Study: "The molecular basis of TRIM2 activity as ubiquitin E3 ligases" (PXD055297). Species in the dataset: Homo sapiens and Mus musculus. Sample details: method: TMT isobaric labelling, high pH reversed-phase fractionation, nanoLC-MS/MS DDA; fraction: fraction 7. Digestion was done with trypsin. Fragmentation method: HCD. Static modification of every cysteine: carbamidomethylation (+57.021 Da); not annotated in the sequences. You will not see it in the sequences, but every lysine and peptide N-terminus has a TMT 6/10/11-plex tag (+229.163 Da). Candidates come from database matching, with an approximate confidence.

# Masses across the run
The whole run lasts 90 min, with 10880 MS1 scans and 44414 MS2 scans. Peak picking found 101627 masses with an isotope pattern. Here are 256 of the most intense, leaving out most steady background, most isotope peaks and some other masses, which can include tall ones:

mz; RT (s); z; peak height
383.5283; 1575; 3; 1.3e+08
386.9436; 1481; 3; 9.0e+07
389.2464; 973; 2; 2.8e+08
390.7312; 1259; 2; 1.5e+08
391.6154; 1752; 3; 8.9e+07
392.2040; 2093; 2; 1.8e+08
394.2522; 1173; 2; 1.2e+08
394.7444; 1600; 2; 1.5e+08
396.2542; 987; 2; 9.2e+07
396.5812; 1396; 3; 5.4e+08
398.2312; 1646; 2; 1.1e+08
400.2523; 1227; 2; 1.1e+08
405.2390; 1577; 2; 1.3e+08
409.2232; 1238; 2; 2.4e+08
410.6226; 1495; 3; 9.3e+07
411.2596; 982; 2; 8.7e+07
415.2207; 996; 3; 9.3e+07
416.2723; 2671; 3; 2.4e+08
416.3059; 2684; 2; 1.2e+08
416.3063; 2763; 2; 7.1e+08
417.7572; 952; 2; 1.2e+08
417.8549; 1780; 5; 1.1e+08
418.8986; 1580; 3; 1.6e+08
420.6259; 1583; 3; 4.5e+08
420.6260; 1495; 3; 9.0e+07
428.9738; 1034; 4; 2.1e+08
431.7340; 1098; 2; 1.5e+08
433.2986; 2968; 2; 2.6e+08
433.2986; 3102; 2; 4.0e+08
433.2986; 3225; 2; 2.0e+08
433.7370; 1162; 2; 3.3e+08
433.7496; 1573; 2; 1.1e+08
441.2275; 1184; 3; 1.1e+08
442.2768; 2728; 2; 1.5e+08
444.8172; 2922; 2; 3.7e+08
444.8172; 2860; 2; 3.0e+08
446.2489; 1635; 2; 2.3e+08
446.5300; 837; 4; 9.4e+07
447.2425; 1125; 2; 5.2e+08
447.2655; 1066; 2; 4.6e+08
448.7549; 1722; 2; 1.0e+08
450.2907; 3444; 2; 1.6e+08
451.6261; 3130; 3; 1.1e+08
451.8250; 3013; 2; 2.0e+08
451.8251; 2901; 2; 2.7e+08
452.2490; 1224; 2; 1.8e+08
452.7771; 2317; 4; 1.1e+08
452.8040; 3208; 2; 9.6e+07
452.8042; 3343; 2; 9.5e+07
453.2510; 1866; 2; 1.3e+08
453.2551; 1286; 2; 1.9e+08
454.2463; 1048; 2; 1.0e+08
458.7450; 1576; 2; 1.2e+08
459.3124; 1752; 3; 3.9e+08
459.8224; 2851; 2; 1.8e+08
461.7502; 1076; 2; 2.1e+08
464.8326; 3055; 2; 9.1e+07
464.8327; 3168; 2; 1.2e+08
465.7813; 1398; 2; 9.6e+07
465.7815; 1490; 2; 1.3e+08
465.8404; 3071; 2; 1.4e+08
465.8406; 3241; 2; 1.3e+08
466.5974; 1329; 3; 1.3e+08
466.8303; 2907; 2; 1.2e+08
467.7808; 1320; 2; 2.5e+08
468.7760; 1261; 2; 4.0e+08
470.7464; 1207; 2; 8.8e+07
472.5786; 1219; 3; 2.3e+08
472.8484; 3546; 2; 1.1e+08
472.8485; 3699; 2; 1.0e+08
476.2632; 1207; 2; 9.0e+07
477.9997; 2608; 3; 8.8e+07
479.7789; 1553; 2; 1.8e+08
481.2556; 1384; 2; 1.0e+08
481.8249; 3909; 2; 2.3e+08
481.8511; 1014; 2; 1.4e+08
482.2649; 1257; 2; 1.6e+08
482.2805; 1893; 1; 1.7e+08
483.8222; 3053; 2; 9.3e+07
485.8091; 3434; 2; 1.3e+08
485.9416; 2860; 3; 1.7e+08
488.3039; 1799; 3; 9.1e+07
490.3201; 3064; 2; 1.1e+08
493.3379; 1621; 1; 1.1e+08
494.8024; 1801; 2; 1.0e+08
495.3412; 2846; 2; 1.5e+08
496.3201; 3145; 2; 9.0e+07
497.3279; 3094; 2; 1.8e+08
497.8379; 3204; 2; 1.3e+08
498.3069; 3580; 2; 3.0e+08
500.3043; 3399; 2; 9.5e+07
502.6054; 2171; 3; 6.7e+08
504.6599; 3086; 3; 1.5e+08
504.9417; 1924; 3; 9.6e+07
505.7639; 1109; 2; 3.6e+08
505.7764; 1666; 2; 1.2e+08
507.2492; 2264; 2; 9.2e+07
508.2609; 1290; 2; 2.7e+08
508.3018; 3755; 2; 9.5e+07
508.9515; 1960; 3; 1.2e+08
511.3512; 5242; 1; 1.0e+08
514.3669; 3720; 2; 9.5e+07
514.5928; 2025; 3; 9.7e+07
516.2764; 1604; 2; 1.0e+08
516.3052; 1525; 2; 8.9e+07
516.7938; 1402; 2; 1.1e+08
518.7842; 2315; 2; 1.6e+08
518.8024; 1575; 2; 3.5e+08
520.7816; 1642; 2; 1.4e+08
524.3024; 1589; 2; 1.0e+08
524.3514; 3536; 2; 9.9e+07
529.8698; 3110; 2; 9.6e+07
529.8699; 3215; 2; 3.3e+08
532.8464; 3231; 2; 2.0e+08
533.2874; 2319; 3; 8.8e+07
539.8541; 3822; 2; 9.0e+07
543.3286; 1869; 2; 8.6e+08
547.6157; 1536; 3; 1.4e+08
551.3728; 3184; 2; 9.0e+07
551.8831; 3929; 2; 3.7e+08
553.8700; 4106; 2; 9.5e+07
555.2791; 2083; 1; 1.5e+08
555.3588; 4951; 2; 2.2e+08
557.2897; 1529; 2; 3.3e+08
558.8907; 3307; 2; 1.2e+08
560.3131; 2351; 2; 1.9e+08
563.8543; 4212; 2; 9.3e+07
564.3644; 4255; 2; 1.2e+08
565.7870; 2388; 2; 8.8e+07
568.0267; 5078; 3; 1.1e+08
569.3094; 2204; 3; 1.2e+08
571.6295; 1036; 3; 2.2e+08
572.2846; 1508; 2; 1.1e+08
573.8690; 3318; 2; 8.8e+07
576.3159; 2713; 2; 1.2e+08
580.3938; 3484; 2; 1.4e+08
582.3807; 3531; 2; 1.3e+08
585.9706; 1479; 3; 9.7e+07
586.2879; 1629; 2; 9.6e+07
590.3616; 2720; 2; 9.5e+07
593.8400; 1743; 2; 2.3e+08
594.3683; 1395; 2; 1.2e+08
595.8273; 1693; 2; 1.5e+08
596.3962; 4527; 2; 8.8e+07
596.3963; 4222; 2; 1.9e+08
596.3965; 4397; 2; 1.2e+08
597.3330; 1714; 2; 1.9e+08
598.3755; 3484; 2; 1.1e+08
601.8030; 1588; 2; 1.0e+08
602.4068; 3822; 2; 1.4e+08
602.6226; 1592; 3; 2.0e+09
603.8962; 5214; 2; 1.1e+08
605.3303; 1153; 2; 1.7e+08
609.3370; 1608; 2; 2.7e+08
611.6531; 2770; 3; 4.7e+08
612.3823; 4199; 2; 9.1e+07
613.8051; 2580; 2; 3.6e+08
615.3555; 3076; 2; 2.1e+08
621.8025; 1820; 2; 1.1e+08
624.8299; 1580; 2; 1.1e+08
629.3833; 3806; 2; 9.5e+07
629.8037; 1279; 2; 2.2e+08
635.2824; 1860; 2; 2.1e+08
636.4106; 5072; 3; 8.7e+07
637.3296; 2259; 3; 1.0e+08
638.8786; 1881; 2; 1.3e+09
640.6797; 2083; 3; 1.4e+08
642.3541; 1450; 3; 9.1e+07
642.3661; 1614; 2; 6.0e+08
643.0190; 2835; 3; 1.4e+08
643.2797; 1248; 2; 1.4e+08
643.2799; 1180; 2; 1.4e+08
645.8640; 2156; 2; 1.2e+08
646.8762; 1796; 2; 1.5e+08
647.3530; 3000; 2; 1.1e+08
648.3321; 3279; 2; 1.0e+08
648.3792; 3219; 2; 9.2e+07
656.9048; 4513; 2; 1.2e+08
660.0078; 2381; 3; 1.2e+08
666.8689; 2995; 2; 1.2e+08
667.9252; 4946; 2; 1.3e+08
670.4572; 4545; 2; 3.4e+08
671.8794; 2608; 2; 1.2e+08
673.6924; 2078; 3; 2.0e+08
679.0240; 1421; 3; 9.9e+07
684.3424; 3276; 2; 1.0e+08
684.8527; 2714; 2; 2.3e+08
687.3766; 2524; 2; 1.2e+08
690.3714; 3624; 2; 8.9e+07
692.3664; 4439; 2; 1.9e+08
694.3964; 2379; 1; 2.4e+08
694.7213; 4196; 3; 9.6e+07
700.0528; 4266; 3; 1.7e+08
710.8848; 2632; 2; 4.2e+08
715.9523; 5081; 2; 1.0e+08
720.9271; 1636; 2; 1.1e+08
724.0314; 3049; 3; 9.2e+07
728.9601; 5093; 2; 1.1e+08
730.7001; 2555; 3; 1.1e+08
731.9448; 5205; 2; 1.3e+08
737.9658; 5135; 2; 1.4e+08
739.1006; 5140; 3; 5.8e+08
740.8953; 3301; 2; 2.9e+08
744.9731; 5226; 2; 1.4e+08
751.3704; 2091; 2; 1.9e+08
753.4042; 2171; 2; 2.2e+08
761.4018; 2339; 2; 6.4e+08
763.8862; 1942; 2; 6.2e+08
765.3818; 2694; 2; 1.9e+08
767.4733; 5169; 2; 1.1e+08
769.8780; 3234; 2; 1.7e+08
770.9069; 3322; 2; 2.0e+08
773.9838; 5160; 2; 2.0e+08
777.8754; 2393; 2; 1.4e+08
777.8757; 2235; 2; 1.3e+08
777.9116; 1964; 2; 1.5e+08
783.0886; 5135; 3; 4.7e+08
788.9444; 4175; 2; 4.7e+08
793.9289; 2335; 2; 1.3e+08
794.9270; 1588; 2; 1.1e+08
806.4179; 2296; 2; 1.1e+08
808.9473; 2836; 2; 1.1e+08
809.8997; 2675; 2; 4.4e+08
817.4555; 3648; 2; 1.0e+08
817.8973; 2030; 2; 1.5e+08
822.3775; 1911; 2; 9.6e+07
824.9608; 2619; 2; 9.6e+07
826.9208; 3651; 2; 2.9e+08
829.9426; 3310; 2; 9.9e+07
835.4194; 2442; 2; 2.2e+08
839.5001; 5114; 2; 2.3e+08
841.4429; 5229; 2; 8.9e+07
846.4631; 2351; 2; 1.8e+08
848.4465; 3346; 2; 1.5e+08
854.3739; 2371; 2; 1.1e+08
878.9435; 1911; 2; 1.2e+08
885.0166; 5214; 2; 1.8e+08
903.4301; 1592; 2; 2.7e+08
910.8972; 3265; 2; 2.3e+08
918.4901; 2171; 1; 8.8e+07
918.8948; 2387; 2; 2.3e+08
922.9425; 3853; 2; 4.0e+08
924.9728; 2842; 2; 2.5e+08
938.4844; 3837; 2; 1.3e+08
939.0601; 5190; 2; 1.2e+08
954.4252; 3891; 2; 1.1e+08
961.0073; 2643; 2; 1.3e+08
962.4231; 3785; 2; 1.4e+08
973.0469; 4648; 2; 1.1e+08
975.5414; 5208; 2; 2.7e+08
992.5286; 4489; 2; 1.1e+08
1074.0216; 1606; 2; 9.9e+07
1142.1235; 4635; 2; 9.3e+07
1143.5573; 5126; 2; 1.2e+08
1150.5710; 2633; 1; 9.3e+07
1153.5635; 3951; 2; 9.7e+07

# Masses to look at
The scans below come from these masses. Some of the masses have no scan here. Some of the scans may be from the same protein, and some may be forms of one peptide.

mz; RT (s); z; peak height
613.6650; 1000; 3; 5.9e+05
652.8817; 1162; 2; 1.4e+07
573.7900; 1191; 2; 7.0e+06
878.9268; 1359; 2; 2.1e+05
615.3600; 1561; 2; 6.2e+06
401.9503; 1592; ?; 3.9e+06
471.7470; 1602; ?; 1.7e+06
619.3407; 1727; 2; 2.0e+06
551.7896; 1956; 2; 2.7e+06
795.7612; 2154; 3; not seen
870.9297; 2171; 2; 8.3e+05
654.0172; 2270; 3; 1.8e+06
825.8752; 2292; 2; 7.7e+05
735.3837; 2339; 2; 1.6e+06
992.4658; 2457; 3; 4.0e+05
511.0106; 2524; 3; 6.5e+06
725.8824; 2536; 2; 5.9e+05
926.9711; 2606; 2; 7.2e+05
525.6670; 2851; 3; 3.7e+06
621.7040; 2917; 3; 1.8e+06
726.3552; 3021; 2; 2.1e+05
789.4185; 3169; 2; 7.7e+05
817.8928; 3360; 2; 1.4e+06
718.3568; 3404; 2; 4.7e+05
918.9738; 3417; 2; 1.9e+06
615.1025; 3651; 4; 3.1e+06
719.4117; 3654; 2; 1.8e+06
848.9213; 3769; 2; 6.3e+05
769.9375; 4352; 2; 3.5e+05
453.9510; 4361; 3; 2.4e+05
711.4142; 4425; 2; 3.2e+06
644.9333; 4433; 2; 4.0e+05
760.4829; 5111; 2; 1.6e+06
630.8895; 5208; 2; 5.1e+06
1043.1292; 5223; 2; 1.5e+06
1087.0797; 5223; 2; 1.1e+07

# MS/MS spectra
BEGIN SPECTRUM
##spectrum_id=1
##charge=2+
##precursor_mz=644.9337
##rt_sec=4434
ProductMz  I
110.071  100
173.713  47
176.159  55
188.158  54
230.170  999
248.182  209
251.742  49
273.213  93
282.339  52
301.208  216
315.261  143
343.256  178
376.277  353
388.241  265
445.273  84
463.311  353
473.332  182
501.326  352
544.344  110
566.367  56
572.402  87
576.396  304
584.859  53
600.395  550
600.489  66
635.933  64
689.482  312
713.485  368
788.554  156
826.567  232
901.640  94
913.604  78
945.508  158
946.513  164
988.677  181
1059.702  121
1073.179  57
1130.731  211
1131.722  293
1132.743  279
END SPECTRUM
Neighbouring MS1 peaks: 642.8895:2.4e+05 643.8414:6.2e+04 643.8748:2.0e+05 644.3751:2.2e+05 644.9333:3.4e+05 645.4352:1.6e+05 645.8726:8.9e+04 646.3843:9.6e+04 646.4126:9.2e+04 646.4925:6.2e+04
Proposed sequence: ASLVLLSK (0.99)
Source protein: Synaptotagmin-16 (Syt16, Q7TN83) (or a close relative)
Identified fragments:
230.170,whole tag
600.395,b4
713.485,b5
376.277,y1
463.311,y2
501.326,b3
689.482,y4
576.396,y3
388.241,b2
826.567,b6
301.208,b1
473.332,a3
988.677,y7
788.554,y5
901.640,y6
273.213,a1
572.402,a4
913.604,b7
635.933,parent-H2O(2+)

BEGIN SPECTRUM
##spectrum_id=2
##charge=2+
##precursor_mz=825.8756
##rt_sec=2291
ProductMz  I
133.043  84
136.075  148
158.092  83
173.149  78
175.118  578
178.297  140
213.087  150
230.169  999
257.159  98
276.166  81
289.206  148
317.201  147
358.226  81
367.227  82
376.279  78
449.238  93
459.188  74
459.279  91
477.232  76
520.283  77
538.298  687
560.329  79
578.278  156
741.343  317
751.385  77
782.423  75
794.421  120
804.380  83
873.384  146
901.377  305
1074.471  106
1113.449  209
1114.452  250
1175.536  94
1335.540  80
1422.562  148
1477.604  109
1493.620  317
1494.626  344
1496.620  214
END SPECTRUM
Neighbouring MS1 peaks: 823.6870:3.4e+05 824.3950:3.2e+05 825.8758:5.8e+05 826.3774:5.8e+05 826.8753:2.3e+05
Proposed sequence: SCTYCPDYTVR (0.99)
Source protein: Metal transporter CNNM3 (Cnnm3, Q32NY4)
Identified fragments:
230.169,whole tag
538.298,y4
175.118,y1
741.343,b4
901.377,b5
1114.452,b7 isotope
1113.449,b7
578.278,b3
213.087,int PD
136.075,immonium Y
289.206,a1
317.201,b1
873.384,a5
257.159,y2-NH3
449.238,a2
133.043,immonium C(cam)
158.092,y1-NH3
520.283,y4-H2O
477.232,b2

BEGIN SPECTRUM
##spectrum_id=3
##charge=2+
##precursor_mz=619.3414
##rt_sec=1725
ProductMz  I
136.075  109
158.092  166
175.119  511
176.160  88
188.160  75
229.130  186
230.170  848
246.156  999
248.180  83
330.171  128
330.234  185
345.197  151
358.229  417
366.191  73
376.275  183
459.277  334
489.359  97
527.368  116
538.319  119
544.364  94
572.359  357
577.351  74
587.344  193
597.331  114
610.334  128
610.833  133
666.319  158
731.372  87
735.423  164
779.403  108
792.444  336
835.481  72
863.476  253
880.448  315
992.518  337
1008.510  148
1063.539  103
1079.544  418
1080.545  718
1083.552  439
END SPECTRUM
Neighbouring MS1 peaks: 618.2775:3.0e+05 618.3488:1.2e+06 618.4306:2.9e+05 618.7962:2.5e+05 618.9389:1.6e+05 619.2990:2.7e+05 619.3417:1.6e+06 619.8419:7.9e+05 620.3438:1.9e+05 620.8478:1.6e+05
Proposed sequence: QTIYGAEAR (0.99)
Source protein: Succinate dehydrogenase [ubiquinone] flavoprotein subunit, mitochondrial (Sdha, Q8K2B3)
Identified fragments:
246.156,y2
230.170,whole tag
175.119,y1
358.229,b1
572.359,b3
992.518,b7
792.444,b5
459.277,b2
880.448,y8
863.476,b6
229.130,y2-NH3
330.234,a1
158.092,y1-NH3
735.423,b4
666.319,y6
610.833,parent-H2O(2+) isotope
610.334,parent-H2O(2+)
136.075,immonium Y
779.403,y7
544.364,a3
835.481,a6

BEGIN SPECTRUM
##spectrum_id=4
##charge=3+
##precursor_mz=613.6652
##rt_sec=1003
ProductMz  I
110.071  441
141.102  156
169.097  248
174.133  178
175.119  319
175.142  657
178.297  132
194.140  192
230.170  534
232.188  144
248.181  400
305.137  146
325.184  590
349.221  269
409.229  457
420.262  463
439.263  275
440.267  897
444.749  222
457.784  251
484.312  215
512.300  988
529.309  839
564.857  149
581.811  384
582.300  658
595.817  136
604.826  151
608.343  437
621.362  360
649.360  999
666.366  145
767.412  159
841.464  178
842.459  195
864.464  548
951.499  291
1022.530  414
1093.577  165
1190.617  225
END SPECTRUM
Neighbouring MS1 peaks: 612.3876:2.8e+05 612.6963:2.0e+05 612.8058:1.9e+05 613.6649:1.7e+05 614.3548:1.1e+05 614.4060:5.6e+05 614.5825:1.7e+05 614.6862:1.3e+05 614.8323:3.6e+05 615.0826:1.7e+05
Proposed sequence: PGQHPAASPTHPGTVR (0.99)
Source protein: Kinesin-1 heavy chain (Kif5b, Q61768)
Identified fragments:
649.360,b4
512.300,b3
529.309,y5
325.184,b4(2+)
864.464,y8
230.170,whole tag
409.229,b6(2+)
110.071,immonium H
1022.530,y10
621.362,a4
175.119,y1
951.499,y9
169.097,int PA
1190.617,y12
444.749,b7(2+)
484.312,a3
1093.577,y11
767.412,y7
141.102,int PA-CO
666.366,y6
595.817,y12(2+)

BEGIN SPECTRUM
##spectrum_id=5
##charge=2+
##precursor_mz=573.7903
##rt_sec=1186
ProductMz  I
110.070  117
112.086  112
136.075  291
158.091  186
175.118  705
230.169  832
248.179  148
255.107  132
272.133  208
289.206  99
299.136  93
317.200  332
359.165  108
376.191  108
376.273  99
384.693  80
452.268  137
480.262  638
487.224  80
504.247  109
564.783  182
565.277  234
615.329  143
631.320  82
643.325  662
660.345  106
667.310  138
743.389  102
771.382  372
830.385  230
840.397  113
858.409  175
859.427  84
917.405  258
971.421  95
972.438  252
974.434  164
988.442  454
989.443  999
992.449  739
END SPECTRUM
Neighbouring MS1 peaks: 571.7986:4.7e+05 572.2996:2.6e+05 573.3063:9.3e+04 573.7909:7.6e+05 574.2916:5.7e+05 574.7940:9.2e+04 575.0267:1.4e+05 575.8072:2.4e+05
Proposed sequence: SYYQSNR (0.99)
Source protein: Endoplasmic reticulum transmembrane helix translocase (Atp13a1, Q9EPE9)
Identified fragments:
230.169,whole tag
175.118,y1
643.325,b3
480.262,b2
771.382,b4
317.200,b1
136.075,immonium Y
565.277,parent-NH3(2+)
272.133,y2-NH3
158.091,y1-NH3
564.783,parent-H2O(2+)
858.409,b5
615.329,a3
667.310,y5
452.268,a2
840.397,b5-H2O
112.086,immonium R-NH3
504.247,y4
376.191,y3
359.165,y3-NH3
743.389,a4
289.206,a1
487.224,y4-NH3

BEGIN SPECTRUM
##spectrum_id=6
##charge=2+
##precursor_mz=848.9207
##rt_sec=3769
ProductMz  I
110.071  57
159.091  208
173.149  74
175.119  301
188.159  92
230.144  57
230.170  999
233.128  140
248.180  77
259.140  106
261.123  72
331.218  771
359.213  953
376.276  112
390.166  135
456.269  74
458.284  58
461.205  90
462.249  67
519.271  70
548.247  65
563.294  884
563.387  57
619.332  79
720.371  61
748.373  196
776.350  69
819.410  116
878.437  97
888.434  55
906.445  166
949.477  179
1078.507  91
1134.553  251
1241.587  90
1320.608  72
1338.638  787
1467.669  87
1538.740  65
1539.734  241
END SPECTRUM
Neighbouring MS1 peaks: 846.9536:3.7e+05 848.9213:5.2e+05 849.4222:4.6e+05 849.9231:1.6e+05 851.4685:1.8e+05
Proposed sequence: EPYEASLDTWTR (0.99)
Source protein: Hormonally up-regulated neu tumor-associated kinase (Hunk, O88866)
Identified fragments:
230.170,whole tag
359.213,b1
563.294,y4
1338.638,y11
331.218,a1
175.119,y1
1134.553,b8
159.091,immonium W
748.373,b4
949.477,y8
906.445,b6
233.128,int PY-CO
390.166,int PYE
819.410,b5
259.140,y2-NH3
878.437,y7
1078.507,y9
461.205,int PYEA
1241.587,y10
619.332,b3
456.269,b2
261.123,int PY
462.249,y3
888.434,b6-H2O

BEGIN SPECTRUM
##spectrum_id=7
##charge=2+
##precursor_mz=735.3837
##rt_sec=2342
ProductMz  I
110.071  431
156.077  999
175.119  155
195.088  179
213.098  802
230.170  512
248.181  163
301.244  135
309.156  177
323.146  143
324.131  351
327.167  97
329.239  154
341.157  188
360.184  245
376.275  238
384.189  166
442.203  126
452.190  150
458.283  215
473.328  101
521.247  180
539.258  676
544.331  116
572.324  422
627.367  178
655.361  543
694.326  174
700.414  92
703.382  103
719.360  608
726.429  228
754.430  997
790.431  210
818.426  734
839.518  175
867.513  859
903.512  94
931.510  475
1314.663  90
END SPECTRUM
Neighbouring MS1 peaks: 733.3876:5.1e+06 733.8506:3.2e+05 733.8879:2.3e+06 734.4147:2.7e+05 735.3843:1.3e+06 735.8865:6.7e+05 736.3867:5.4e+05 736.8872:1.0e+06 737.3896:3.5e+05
Proposed sequence: VENM[Oxidation]VIPTQGH (0.99)
Source protein: Protein ERGIC-53 (Lman1, Q9D0F3)
Identified fragments:
156.077,y1
754.430,b5-CH4SO
867.513,b6-CH4SO
213.098,y2
818.426,b5
539.258,y5
719.360,b4
655.361,b4-CH4SO
230.170,whole tag
931.510,b6
110.071,immonium H
572.324,b3
324.131,y3-NH3
458.283,b2
790.431,a5
341.157,y3
521.247,y5-H2O
195.088,y2-H2O
309.156,int PTQ-H2O
384.189,int PTQG
329.239,b1
323.146,y3-H2O
301.244,a1
442.203,y4
544.331,a3
703.382,parent-CH4SO(2+)
327.167,int PTQ
903.512,a6

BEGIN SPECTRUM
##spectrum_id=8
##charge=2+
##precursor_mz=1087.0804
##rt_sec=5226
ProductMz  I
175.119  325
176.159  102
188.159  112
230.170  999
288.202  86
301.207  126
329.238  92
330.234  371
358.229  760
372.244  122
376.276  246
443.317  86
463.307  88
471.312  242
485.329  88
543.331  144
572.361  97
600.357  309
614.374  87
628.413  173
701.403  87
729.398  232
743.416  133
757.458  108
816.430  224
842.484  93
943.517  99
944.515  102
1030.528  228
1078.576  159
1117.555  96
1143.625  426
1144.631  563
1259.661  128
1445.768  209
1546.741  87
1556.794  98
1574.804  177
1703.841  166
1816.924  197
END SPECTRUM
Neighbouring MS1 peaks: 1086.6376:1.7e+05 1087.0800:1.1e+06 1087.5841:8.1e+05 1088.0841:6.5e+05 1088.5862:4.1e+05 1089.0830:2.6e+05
Proposed sequence: QLEESVDSLGEELVQLR (0.99)
Source protein: Kinesin-1 heavy chain (Kif5b, Q61768)
Identified fragments:
230.170,whole tag
358.229,b1
1144.631,y10 isotope
1143.625,y10
330.234,a1
175.119,y1
600.357,b3
471.312,b2
729.398,b4
1030.528,b7
816.430,b5
628.413,y5
1078.576,parent-NH3(2+)
757.458,y6
944.515,y8 isotope
943.517,y8
572.361,a3
1117.555,b8
701.403,a4
443.317,a2
288.202,y2

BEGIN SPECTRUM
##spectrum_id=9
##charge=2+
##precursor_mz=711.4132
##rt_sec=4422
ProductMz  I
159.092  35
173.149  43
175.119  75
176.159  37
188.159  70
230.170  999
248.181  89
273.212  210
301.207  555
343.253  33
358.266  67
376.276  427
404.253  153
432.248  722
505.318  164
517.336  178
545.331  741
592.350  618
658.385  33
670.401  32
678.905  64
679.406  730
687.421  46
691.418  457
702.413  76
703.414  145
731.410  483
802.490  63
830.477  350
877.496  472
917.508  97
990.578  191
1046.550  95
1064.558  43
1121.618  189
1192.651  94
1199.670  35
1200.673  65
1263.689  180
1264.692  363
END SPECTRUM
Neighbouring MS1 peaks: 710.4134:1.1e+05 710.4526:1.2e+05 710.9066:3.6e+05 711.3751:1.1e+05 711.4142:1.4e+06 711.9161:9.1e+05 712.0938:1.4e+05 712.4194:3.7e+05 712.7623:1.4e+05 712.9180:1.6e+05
Proposed sequence: AMLWVSEK (0.99)
Source protein: ATP-dependent 6-phosphofructokinase, liver type (Pfkl, P12382)
Identified fragments:
230.170,whole tag
545.331,b3
432.248,b2
592.350,y3
301.207,b1
731.410,b4
877.496,y5
691.418,y4
376.276,y1
830.477,b5
273.212,a1
990.578,y6
1121.618,y7
517.336,a3
505.318,y2
404.253,a2
703.414,a4
917.508,b6
1046.550,b7
702.413,parent-H2O(2+)
358.266,y1-H2O
159.092,immonium W

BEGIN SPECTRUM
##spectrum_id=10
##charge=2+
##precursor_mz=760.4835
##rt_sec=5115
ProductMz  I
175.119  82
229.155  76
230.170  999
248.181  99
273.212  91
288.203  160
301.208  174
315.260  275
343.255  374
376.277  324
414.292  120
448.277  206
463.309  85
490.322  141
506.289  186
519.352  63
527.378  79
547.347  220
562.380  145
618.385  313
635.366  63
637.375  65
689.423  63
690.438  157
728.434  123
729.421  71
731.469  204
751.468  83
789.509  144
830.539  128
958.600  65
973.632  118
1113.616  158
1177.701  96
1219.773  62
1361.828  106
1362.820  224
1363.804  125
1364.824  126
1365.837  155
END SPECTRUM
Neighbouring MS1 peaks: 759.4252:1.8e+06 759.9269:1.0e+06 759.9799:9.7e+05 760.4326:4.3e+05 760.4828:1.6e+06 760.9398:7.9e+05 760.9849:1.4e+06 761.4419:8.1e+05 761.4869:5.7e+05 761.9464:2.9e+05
Proposed sequence: AFVAIVQSVK (0.98)
Source protein: Annexin A6 (Anxa6, P14824)
Identified fragments:
230.170,whole tag
376.277,y1
618.385,b4
547.347,b3
448.277,b2
731.469,b5
301.208,b1
690.438,y4
562.380,y3
789.509,y5
830.539,b6
973.632,y7
273.212,a1
958.600,b7
519.352,a3
1219.773,y9

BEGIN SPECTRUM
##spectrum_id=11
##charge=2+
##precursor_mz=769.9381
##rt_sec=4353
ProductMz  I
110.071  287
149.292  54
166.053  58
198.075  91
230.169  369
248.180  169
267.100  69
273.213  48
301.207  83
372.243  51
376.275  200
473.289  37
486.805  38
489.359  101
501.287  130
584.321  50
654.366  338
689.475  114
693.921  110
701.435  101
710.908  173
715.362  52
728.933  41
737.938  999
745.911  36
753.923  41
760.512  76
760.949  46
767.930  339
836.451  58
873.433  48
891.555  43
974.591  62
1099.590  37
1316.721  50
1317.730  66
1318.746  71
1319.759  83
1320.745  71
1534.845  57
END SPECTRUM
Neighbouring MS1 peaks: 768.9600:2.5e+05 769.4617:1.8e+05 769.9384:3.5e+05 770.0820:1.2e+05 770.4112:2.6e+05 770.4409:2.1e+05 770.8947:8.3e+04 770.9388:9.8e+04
Proposed sequence: AAEM[Oxidation]MASLLK (0.95)
Source protein: Kinesin-1 heavy chain (Kif5b, Q61768)
Identified fragments:
737.938,parent-CH4SO(2+)
230.169,whole tag
376.275,y1
501.287,b3
689.475,y4
489.359,y2
301.207,b1
760.512,y5
974.591,y7-CH4SO
715.362,b5-CH4SO
372.243,b2
584.321,y8(2+)
273.213,a1
873.433,b7-CH4SO
891.555,y6
473.289,a3

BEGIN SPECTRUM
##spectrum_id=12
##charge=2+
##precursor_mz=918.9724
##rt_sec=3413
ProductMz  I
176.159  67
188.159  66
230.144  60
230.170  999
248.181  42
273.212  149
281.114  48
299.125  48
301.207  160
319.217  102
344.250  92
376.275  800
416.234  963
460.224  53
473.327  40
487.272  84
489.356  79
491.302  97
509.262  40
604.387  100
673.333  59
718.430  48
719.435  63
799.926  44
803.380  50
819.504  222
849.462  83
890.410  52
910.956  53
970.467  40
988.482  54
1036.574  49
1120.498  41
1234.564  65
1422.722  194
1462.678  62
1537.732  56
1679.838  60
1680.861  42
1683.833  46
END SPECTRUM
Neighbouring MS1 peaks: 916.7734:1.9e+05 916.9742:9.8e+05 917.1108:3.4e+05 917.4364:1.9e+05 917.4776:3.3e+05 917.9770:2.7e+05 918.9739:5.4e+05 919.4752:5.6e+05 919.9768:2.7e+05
Proposed sequence: AN[Deamidated]AGEESVMNLDK (0.99)
Source protein: Succinate dehydrogenase [ubiquinone] flavoprotein subunit, mitochondrial (Sdha, Q8K2B3)
Identified fragments:
230.170,whole tag
416.234,b2
376.275,y1
301.207,b1
273.212,a1
604.387,y3
491.302,y2
487.272,b3
849.462,y5
673.333,b5
988.482,b8
718.430,y4
970.467,b8-H2O

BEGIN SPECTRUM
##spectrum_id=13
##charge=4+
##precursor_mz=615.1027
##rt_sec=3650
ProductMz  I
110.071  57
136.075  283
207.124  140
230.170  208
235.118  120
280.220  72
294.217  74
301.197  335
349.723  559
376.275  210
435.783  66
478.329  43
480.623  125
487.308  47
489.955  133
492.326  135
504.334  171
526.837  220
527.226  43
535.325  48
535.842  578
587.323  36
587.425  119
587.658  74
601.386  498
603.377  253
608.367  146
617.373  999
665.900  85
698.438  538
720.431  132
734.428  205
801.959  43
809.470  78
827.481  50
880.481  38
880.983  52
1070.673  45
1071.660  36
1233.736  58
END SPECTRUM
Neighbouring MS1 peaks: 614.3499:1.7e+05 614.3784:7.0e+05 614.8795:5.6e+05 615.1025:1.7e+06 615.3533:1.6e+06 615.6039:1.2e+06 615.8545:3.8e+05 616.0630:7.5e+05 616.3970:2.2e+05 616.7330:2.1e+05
Proposed sequence: KPWLSYPHYEPPQK (0.99)
Source protein: Prenylcysteine oxidase 1 (Pcyox1, Q9CQF9)
Identified fragments:
617.373,b6(2+)
535.842,b5(2+)
349.723,y4(2+)
698.438,y4
601.386,y3
301.197,y3(2+)
136.075,immonium Y
526.837,b5-H2O(2+)
376.275,y1
230.170,whole tag
734.428,b8(2+)
504.334,y2
608.367,b6-H2O(2+)
207.124,int PH-CO
492.326,b4(2+)
489.955,b8(3+)
235.118,int PH
587.425,b1
665.900,b7(2+)
809.470,y5-H2O
294.217,b1(2+)
587.658,b10(3+) isotope
435.783,b3(2+)
1233.736,b6
110.071,immonium H
880.983,b10(2+) isotope
827.481,y5
487.308,y2-NH3
1070.673,b5
527.226,int PHYE
880.481,b10(2+)
587.323,b10(3+)

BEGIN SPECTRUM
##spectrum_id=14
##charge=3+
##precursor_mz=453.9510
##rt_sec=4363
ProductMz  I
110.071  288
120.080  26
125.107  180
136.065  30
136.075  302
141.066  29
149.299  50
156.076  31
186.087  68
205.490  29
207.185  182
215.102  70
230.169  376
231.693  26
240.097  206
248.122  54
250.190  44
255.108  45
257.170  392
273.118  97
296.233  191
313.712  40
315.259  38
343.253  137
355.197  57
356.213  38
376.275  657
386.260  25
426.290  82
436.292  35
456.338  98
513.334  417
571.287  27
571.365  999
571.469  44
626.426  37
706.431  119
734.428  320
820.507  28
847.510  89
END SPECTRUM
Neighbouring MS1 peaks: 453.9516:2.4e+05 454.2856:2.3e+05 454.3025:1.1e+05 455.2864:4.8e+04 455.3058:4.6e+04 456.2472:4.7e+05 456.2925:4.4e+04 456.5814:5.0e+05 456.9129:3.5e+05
Proposed sequence: LIDYIHK (0.99)
Source protein: Piwi-like protein 1 (Piwil1, Q9JMB7)
Identified fragments:
571.365,b3
376.275,y1
513.334,y2
257.170,y2(2+)
230.169,whole tag
734.428,b4
136.075,immonium Y
110.071,immonium H
343.253,b1
706.431,a4
456.338,b2
847.510,b5
313.712,y3(2+)
315.259,a1

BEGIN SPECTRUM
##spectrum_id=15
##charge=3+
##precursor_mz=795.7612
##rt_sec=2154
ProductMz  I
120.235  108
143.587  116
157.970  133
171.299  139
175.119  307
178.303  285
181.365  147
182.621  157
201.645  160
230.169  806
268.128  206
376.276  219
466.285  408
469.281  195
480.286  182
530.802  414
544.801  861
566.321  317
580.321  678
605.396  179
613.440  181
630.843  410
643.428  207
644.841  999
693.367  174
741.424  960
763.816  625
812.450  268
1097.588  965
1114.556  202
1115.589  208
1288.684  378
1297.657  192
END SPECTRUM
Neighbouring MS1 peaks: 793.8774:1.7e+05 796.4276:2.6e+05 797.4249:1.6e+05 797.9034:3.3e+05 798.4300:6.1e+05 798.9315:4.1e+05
Proposed sequence: KENEEAEPSTAPGTPTLR (0.90)
Source protein: ATP-binding cassette sub-family C member 4 (Abcc4, E9Q236)
Identified fragments:
644.841,b7(2+)
1097.588,y11
741.424,y7
544.801,b5(2+)
230.169,whole tag
580.321,b6(2+)
1288.684,b7
175.119,y1
469.281,y4-NH3
1297.657,y13
480.286,b4(2+)
693.367,b8(2+)

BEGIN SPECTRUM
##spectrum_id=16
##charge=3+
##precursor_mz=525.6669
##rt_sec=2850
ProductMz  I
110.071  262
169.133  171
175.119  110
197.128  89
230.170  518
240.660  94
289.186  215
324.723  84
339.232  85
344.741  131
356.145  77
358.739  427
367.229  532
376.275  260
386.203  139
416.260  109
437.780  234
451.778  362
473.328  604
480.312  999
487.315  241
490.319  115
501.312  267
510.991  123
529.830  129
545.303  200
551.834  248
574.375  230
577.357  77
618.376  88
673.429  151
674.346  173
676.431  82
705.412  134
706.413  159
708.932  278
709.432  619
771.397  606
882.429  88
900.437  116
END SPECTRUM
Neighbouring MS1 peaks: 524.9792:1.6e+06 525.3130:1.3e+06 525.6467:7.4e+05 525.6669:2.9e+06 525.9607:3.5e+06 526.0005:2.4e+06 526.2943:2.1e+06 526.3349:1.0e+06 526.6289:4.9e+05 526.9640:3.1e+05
Proposed sequence: KEWVTPK (0.99)
Source protein: Poly [ADP-ribose] polymerase 1 (Parp1, P11103)
Identified fragments:
473.328,y2
230.170,whole tag
358.739,b2(2+)
451.778,b3(2+)
501.312,b4(2+)
376.275,y1
551.834,b5(2+)
574.375,y3

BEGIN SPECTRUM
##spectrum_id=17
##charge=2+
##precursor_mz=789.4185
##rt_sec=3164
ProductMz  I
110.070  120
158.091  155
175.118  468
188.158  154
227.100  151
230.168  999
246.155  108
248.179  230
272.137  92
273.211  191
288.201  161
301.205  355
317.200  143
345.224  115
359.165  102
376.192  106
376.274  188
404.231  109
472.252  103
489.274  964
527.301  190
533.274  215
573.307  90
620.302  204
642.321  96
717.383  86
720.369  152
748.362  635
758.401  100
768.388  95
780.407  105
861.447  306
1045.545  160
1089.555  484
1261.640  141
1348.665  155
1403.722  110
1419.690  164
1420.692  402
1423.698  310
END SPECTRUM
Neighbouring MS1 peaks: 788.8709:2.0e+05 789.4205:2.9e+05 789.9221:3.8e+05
Proposed sequence: SSESQILDLSNR (0.99)
Source protein: Poly [ADP-ribose] polymerase 1 (Parp1, P11103)
Identified fragments:
230.168,whole tag
489.274,y4
748.362,b5
1089.555,b8
175.118,y1
861.447,b6
533.274,b3
620.302,b4
158.091,y1-NH3
720.369,a5
317.200,b1
1261.640,y11
1403.722,b11
404.231,b2
376.192,y3
780.407,parent-H2O(2+)
472.252,y4-NH3
359.165,y3-NH3
272.137,y2-NH3
717.383,y6

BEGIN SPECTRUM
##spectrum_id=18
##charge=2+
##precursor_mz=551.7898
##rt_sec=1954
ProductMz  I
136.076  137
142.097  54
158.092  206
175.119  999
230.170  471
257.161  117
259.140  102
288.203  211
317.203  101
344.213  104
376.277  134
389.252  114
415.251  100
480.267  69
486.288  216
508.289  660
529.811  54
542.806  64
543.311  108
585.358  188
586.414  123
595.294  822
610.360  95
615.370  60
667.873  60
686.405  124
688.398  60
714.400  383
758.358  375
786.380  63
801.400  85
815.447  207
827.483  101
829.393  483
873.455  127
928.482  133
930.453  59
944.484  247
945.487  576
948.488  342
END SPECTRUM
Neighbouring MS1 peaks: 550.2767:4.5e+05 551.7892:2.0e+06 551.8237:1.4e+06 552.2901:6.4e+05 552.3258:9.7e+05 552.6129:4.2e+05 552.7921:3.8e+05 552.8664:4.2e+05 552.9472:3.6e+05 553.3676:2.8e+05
Proposed sequence: SYDYAVR (0.99)
Source protein: Prenylcysteine oxidase 1 (Pcyox1, Q9CQF9)
Identified fragments:
175.119,y1
595.294,b3
508.289,y4
829.393,b5
230.170,whole tag
758.358,b4
158.092,y1-NH3
136.076,immonium Y
257.161,y2-NH3
317.203,b1
801.400,a5
480.267,b2
786.380,y6

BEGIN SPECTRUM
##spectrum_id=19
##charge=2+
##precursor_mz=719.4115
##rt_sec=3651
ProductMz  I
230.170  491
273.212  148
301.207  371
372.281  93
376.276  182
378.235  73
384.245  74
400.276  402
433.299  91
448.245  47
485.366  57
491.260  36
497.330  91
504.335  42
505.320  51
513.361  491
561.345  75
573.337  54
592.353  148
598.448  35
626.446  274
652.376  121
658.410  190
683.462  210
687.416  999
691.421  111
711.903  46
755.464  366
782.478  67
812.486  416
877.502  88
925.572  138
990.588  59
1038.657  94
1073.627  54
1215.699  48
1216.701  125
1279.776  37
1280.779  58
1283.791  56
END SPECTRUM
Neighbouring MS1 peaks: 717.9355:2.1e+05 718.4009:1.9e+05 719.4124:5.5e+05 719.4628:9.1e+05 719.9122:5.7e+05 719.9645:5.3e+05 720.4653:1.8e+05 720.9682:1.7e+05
Compared with scan 9, this peptide measures about 16.00 Da heavier. Shared peaks include that scan's b1, y1, y2, y3, y4, y5 and y6. Shifted by that mass: that scan's b2 to 448.245.
Proposed sequence: AM[Oxidation]LWVSEK (0.99)
Source protein: ATP-dependent 6-phosphofructokinase, liver type (Pfkl, P12382)
Identified fragments:
687.416,parent-CH4SO(2+)
230.170,whole tag
301.207,b1
376.276,y1
273.212,a1
592.353,y3
691.421,y4
497.330,b3-CH4SO
877.502,y5
384.245,b2-CH4SO
782.478,b5-CH4SO
990.588,y6
1073.627,y7-CH4SO
505.320,y2
448.245,b2
Probably mixed in: AVLLGPPGAGK, charge 2, m/z 719.46; its peaks: b2 400.276, y2 433.299, y3 504.335, b3 513.361, b4 626.446, y5 658.410, y6 755.464, y7 812.486, y8 925.572, y9 1038.657

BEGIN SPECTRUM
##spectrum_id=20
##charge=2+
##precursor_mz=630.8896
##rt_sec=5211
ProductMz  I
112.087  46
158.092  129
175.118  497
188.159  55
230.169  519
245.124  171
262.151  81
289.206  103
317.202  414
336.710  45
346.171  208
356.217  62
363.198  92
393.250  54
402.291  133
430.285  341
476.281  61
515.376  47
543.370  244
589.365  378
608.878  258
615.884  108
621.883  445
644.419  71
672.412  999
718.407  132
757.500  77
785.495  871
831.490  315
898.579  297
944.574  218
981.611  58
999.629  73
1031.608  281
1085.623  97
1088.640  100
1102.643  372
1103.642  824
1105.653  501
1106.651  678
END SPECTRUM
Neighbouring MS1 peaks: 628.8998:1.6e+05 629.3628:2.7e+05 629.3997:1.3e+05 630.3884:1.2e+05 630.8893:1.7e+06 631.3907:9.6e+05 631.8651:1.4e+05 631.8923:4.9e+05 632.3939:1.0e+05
Proposed sequence: SILELITSR (0.99)
Source protein: Annexin A6 (Anxa6, P14824)
Identified fragments:
672.412,b4
785.495,b5
230.169,whole tag
175.118,y1
621.883,parent-H2O(2+)
317.202,b1
589.365,y5
430.285,b2
831.490,y7
898.579,b6
543.370,b3
944.574,y8
346.171,y3-NH3
245.124,y2-NH3
402.291,a2
718.407,y6
158.092,y1-NH3
289.206,a1
363.198,y3
262.151,y2
757.500,a5
999.629,b7
644.419,a4
356.217,int ILE
476.281,y4
981.611,b7-H2O
515.376,a3
112.087,immonium R-NH3

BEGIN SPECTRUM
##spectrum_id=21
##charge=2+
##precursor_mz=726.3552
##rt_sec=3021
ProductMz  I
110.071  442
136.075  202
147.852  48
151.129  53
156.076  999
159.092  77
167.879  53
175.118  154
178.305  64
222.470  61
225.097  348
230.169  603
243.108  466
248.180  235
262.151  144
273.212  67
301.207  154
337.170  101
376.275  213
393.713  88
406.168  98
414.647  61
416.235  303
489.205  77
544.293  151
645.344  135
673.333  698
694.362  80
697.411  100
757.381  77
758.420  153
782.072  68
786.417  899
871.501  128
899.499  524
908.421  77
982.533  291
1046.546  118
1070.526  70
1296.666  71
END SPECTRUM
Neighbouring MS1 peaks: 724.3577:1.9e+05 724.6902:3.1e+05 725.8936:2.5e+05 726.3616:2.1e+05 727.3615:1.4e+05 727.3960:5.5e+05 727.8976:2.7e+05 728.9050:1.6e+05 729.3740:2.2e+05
Proposed sequence: ADQELLM[Oxidation]YSH (0.99)
Source protein: Guanine nucleotide-binding protein G(I)/G(S)/G(T) subunit beta-2 (Gnb2, P62880)
Identified fragments:
156.076,y1
786.417,b5
673.333,b4
230.169,whole tag
899.499,b6
243.108,y2
110.071,immonium H
225.097,y2-H2O
416.235,b2
982.533,b7-CH4SO
136.075,immonium Y
301.207,b1
758.420,a5
544.293,b3
871.501,a6
1046.546,b7
406.168,y3
908.421,y7
489.205,y4-CH4SO
273.212,a1

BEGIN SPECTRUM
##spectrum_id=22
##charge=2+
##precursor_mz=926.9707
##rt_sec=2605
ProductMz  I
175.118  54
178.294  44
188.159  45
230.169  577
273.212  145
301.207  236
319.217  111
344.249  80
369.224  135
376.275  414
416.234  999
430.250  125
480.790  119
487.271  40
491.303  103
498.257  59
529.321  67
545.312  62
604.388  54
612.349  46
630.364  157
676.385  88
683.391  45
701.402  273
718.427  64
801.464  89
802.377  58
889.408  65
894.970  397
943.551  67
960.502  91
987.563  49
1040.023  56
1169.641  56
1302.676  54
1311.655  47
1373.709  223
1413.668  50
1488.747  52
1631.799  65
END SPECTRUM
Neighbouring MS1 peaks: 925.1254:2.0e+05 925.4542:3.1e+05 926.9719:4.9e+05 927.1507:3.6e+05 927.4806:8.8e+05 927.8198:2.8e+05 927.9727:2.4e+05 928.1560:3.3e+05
Against scan 12, this peptide measures about 16.00 Da heavier. Shared peaks include that scan's b1, b2, b3, y1, y2, y3 and y4.
Proposed sequence: AN[Deamidated]AGEESVM[Oxidation]NLDK (0.99)
Source protein: Succinate dehydrogenase [ubiquinone] flavoprotein subunit, mitochondrial (Sdha, Q8K2B3)
Identified fragments:
416.234,b2
230.169,whole tag
376.275,y1
894.970,parent-CH4SO(2+)
701.402,y4-NH3
301.207,b1
1373.709,y11-CH4SO
273.212,a1
491.303,y2
801.464,y5-CH4SO
889.408,b7
718.427,y4
802.377,b6
604.388,y3
1302.676,y10-CH4SO
1413.668,b12-CH4SO
987.563,y7-CH4SO
487.271,b3

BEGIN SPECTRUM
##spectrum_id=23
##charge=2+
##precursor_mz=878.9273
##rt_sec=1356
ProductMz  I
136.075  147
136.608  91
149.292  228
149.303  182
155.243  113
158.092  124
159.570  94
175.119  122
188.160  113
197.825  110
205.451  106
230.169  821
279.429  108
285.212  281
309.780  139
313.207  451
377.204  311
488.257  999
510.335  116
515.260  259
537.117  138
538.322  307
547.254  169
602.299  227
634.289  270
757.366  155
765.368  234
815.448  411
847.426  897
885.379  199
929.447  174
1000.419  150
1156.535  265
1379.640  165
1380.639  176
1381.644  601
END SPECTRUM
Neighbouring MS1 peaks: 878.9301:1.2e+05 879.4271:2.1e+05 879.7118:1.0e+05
Proposed sequence: M[Oxidation]PGAPETAPGDGAGAGR (0.90)
Source protein: Rho-associated protein kinase (Rock2, F8VPK5)
Identified fragments:
488.257,y6
230.169,whole tag
377.204,b1
1380.639,y16
929.447,b7
1379.640,b13-H2O
757.366,y9
158.092,y1-NH3
175.119,y1

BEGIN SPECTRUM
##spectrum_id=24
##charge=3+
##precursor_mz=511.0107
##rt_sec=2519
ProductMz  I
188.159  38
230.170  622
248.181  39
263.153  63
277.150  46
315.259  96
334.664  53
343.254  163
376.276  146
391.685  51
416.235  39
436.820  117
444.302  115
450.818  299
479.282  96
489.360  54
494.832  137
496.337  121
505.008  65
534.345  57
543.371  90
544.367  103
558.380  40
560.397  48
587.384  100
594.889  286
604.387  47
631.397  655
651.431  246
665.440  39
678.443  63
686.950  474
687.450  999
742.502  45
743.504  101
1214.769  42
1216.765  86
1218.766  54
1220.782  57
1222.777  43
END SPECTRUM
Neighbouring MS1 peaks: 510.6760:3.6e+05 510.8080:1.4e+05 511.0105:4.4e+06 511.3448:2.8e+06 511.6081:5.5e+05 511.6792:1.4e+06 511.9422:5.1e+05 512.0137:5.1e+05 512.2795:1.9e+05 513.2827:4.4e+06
Proposed sequence: LTVKPGTK (0.99)
Source protein: Poly [ADP-ribose] polymerase 1 (Parp1, P11103)
Identified fragments:
631.397,y4
230.170,whole tag
450.818,b4(2+)
594.889,y7(2+)
343.254,b1
376.276,y1
494.832,y5(2+)
444.302,b2
544.367,y6(2+)
315.259,a1
543.371,b3
505.008,parent-H2O(3+)
534.345,y3
558.380,int TVK

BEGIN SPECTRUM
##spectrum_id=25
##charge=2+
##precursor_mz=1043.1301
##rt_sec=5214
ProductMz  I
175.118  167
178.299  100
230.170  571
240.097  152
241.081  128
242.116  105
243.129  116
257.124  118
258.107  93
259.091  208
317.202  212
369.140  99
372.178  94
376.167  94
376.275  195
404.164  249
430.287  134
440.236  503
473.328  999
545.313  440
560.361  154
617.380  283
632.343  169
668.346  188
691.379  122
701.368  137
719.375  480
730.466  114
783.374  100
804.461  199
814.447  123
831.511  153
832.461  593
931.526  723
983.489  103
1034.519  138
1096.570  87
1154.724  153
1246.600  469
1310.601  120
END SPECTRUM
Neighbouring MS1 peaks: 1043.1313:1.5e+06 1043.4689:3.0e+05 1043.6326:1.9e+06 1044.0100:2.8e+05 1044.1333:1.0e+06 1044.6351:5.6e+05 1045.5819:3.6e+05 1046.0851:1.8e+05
Proposed sequence: SIDSSIVLPLTLGSPK (0.99)
Source protein: Endoplasmic reticulum transmembrane helix translocase (Atp13a1, Q9EPE9)
Identified fragments:
473.328,y2
931.526,b7
832.461,b6
230.170,whole tag
719.375,b5
545.313,b3
617.380,y4
317.202,b1
804.461,a6
376.275,y1
632.343,b4
560.361,y3
831.511,y6
1154.724,y9
701.368,b5-H2O
430.287,b2
814.447,b6-H2O
691.379,a5
730.466,y5

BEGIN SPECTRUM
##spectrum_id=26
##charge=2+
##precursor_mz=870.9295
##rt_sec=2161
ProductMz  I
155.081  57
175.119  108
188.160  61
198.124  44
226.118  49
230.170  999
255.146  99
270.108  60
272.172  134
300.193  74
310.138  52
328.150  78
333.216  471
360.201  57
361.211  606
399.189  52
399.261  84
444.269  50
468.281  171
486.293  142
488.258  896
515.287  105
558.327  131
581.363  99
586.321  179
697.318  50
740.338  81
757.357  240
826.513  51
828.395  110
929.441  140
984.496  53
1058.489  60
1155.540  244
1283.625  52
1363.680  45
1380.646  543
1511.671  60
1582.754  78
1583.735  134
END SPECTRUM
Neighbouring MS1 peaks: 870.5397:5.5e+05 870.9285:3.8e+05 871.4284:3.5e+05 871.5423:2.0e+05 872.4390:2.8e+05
Relative to scan 23, the neutral mass is about 16.00 Da lighter. The peaks in common include scan 23's y1, y6, y9 and y16. Shifted by that mass: that scan's b1 to 361.211.
Proposed sequence: MPGAPETAPGDGAGAGR (0.99)
Source protein: Rho-associated protein kinase (Rock2, F8VPK5)
Identified fragments:
230.170,whole tag
488.258,y6
361.211,b1
1380.646,y16
333.216,a1
1155.540,y13
757.357,y9
586.321,b4
929.441,y11
558.327,a4
828.395,y10
175.119,y1
515.287,b3
740.338,y9-NH3
328.150,int PET
1058.489,y12
270.108,int PGD
155.081,int PG
360.201,y4
984.496,b8
399.189,int APET
310.138,int PET-H2O
226.118,int PGA

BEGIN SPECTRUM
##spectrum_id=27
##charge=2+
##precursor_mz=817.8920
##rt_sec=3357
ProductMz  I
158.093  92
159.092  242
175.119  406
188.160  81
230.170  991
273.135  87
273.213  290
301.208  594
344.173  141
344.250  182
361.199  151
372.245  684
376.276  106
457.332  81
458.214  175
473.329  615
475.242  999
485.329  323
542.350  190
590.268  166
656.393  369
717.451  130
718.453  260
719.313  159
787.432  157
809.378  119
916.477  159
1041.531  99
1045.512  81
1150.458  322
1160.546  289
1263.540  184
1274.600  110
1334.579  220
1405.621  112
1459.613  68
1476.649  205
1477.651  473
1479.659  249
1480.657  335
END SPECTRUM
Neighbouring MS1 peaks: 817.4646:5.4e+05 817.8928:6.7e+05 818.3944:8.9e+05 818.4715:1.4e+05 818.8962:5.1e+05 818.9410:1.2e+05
Proposed sequence: AALGNMEEDNWR (0.99)
Source protein: Succinate dehydrogenase [ubiquinone] flavoprotein subunit, mitochondrial (Sdha, Q8K2B3)
Identified fragments:
475.242,y3
230.170,whole tag
372.245,b2
301.208,b1
175.119,y1
656.393,b5
485.329,b3
1150.458,y9
273.213,a1
1160.546,b9
159.092,immonium W
1334.579,y11
542.350,b4
1263.540,y10
344.250,a2
458.214,y3-NH3
590.268,y4
916.477,b7
719.313,y5
787.432,b6
361.199,y2
344.173,y2-NH3
809.378,parent-NH3(2+)
1274.600,b10
158.093,y1-NH3
457.332,a3
1045.512,b8

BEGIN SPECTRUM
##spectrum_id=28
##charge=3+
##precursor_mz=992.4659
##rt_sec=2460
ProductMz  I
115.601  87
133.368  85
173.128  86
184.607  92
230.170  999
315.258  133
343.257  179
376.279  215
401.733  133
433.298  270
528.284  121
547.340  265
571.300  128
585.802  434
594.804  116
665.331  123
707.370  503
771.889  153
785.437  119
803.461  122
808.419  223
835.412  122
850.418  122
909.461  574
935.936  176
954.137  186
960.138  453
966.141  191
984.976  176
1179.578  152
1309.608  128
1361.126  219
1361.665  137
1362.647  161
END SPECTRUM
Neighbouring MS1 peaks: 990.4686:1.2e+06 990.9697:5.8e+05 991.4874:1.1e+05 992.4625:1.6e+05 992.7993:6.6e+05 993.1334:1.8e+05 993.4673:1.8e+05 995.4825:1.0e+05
Proposed sequence: unknown

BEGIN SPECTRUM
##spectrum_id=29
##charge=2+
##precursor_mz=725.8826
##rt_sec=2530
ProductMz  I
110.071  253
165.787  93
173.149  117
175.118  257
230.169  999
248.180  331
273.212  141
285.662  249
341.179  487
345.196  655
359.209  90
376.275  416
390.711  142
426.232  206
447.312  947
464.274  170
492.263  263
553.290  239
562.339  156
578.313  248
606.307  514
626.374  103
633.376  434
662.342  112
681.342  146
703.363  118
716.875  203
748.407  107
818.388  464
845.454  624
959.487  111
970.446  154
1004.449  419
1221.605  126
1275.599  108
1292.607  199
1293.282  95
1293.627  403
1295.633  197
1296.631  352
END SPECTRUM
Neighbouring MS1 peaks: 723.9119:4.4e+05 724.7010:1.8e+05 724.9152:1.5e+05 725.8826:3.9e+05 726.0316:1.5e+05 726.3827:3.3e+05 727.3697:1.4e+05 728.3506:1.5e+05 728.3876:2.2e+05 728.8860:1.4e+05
Proposed sequence: DFNPDADAK (0.99)
Source protein: Annexin A6 (Anxa6, P14824)
Identified fragments:
230.169,whole tag
447.312,y2
345.196,b1
845.454,y6
606.307,b3
818.388,b5
633.376,y4
1004.449,b7
376.275,y1
492.263,b2
578.313,a3
716.875,parent-H2O(2+)
464.274,a2
562.339,y3
703.363,b4
748.407,y5

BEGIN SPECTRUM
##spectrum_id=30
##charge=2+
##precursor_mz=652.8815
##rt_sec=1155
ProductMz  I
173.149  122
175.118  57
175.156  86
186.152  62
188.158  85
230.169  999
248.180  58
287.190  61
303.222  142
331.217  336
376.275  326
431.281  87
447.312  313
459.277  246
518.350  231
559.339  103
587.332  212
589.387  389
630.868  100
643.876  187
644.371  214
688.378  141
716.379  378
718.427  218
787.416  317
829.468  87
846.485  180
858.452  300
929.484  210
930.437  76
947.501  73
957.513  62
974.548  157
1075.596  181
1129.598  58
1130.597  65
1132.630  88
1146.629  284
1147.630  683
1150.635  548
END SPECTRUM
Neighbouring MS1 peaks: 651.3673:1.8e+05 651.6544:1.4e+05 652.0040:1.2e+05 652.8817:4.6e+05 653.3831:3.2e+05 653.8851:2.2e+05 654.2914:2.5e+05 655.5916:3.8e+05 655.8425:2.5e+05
Proposed sequence: TQQEAAAK (0.99)
Source protein: Protein ERGIC-53 (Lman1, Q9D0F3)
Identified fragments:
230.169,whole tag
589.387,y4
716.379,b4
331.217,b1
376.275,y1
787.416,b5
447.312,y2
858.452,b6
459.277,b2
518.350,y3
718.427,y5
644.371,parent-NH3(2+)
587.332,b3
929.484,b7
643.876,parent-H2O(2+)
846.485,y6
974.548,y7
303.222,a1
688.378,a4
559.339,a3
431.281,a2
829.468,y6-NH3
957.513,y7-NH3

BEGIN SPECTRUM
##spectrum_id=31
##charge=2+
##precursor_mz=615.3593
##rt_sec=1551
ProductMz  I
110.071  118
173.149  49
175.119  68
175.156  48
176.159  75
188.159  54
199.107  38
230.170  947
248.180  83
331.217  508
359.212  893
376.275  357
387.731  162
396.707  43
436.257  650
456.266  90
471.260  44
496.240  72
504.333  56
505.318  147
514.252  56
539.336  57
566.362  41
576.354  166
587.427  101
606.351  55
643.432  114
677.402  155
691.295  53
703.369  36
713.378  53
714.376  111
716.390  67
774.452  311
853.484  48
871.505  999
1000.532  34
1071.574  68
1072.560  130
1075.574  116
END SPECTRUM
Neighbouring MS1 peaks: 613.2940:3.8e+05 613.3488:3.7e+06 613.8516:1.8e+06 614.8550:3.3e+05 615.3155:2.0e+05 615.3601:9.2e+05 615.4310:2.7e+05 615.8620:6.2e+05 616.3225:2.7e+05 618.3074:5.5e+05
Proposed sequence: EPPTAEK (0.99)
Source protein: Protein ERGIC-53 (Lman1, Q9D0F3)
Identified fragments:
871.505,y6
230.170,whole tag
359.212,b1
436.257,y6(2+)
331.217,a1
376.275,y1
774.452,y5
576.354,y3
387.731,y5(2+)
677.402,y4
505.318,y2
456.266,b2
496.240,int PPTAE
606.351,parent-H2O(2+)
199.107,int PT

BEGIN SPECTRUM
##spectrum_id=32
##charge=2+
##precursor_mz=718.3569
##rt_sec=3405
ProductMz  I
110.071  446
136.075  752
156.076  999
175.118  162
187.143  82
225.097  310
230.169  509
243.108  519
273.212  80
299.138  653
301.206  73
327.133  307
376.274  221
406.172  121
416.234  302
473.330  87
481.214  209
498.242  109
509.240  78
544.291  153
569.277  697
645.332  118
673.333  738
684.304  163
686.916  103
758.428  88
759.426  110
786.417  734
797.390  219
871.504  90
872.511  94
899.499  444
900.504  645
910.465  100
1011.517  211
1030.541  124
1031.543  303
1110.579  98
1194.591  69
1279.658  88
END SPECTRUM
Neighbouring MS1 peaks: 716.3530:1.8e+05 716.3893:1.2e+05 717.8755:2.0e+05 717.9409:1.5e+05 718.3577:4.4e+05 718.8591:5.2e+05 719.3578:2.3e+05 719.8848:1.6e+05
Against scan 21, the neutral mass is about 16.00 Da lighter. Recurring here: scan 21's b2, b3, b4, b5, b6, y1, y2 and y3. Shifted by that mass: scan 21's b7 to 1030.541.
Proposed sequence: ADQELLMYSH (0.99)
Source protein: Guanine nucleotide-binding protein G(I)/G(S)/G(T) subunit beta-2 (Gnb2, P62880)
Identified fragments:
156.076,y1
136.075,immonium Y
673.333,b4
786.417,b5
243.108,y2
230.169,whole tag
110.071,immonium H
899.499,b6
225.097,y2-H2O
416.234,b2
544.291,b3
1030.541,b7
406.172,y3
872.511,a6 isotope
871.504,a6
273.212,a1
301.206,b1

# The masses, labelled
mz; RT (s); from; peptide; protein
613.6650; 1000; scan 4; PGQHPAASPTHPGTVR; Kif5b
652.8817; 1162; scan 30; TQQEAAAK; Lman1
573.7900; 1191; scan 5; SYYQSNR; Atp13a1
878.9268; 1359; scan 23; M[Oxidation]PGAPETAPGDGAGAGR; Rock2
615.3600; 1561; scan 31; EPPTAEK; Lman1
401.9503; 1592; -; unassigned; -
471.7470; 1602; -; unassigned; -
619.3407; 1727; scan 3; QTIYGAEAR; Sdha
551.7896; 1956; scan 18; SYDYAVR; Pcyox1
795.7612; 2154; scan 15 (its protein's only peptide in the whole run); KENEEAEPSTAPGTPTLR; Abcc4 (rests on one peptide)
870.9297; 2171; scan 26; MPGAPETAPGDGAGAGR; Rock2
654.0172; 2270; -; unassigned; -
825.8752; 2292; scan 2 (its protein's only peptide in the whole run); SCTYCPDYTVR; Cnnm3 (rests on one peptide)
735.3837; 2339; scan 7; VENM[Oxidation]VIPTQGH; Lman1
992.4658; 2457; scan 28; unassigned; -
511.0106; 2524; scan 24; LTVKPGTK; Parp1
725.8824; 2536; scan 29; DFNPDADAK; Anxa6
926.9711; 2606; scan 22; AN[Deamidated]AGEESVM[Oxidation]NLDK; Sdha
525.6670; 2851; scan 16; KEWVTPK; Parp1
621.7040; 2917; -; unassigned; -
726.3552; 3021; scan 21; ADQELLM[Oxidation]YSH; Gnb2
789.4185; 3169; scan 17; SSESQILDLSNR; Parp1
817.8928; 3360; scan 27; AALGNMEEDNWR; Sdha
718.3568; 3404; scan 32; ADQELLMYSH; Gnb2
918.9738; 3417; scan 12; AN[Deamidated]AGEESVMNLDK; Sdha
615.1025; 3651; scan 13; KPWLSYPHYEPPQK; Pcyox1
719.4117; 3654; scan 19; AM[Oxidation]LWVSEK; Pfkl
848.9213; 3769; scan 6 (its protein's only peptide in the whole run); EPYEASLDTWTR; Hunk (rests on one peptide)
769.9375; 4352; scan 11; AAEM[Oxidation]MASLLK; Kif5b
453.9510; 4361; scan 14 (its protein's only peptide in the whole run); LIDYIHK; Piwil1 (rests on one peptide)
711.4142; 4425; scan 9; AMLWVSEK; Pfkl
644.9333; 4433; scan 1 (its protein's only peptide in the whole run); ASLVLLSK; Syt16 (or a close relative) (rests on one peptide)
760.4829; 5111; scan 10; AFVAIVQSVK; Anxa6
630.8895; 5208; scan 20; SILELITSR; Anxa6
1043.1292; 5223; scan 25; SIDSSIVLPLTLGSPK; Atp13a1
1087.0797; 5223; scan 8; QLEESVDSLGEELVQLR; Kif5b

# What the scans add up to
- Scans 3, 12, 22 and 27: 3 peptides of Succinate dehydrogenase [ubiquinone] flavoprotein subunit, mitochondrial (Sdha, Q8K2B3). These scans cover residues 109-120, 486-498 and 577-585 of its 664 residues.
- Scans 4, 8 and 11: 3 peptides of Kinesin-1 heavy chain (Kif5b, Q61768). These scans cover residues 551-560, 659-675 and 926-941 of its 963 residues.
- Scans 5 and 25: 2 peptides of Endoplasmic reticulum transmembrane helix translocase (Atp13a1, Q9EPE9). These scans cover residues 198-204 and 783-798 of its 1200 residues.
- Scans 7, 30 and 31: 3 peptides of Protein ERGIC-53 (Lman1, Q9D0F3). These scans cover residues 241-251, 281-287 and 507-514 of its 517 residues.
- Scans 10, 20 and 29: 3 peptides of Annexin A6 (Anxa6, P14824). These scans cover residues 42-50, 362-370 and 589-598 of its 673 residues.
- Scans 13 and 18: 2 peptides of Prenylcysteine oxidase 1 (Pcyox1, Q9CQF9). These scans cover residues 424-444 of its 505 residues.
- Scans 16, 17 and 24: 3 peptides of Poly [ADP-ribose] polymerase 1 (Parp1, P11103). These scans cover residues 331-337, 654-661 and 723-734 of its 1013 residues.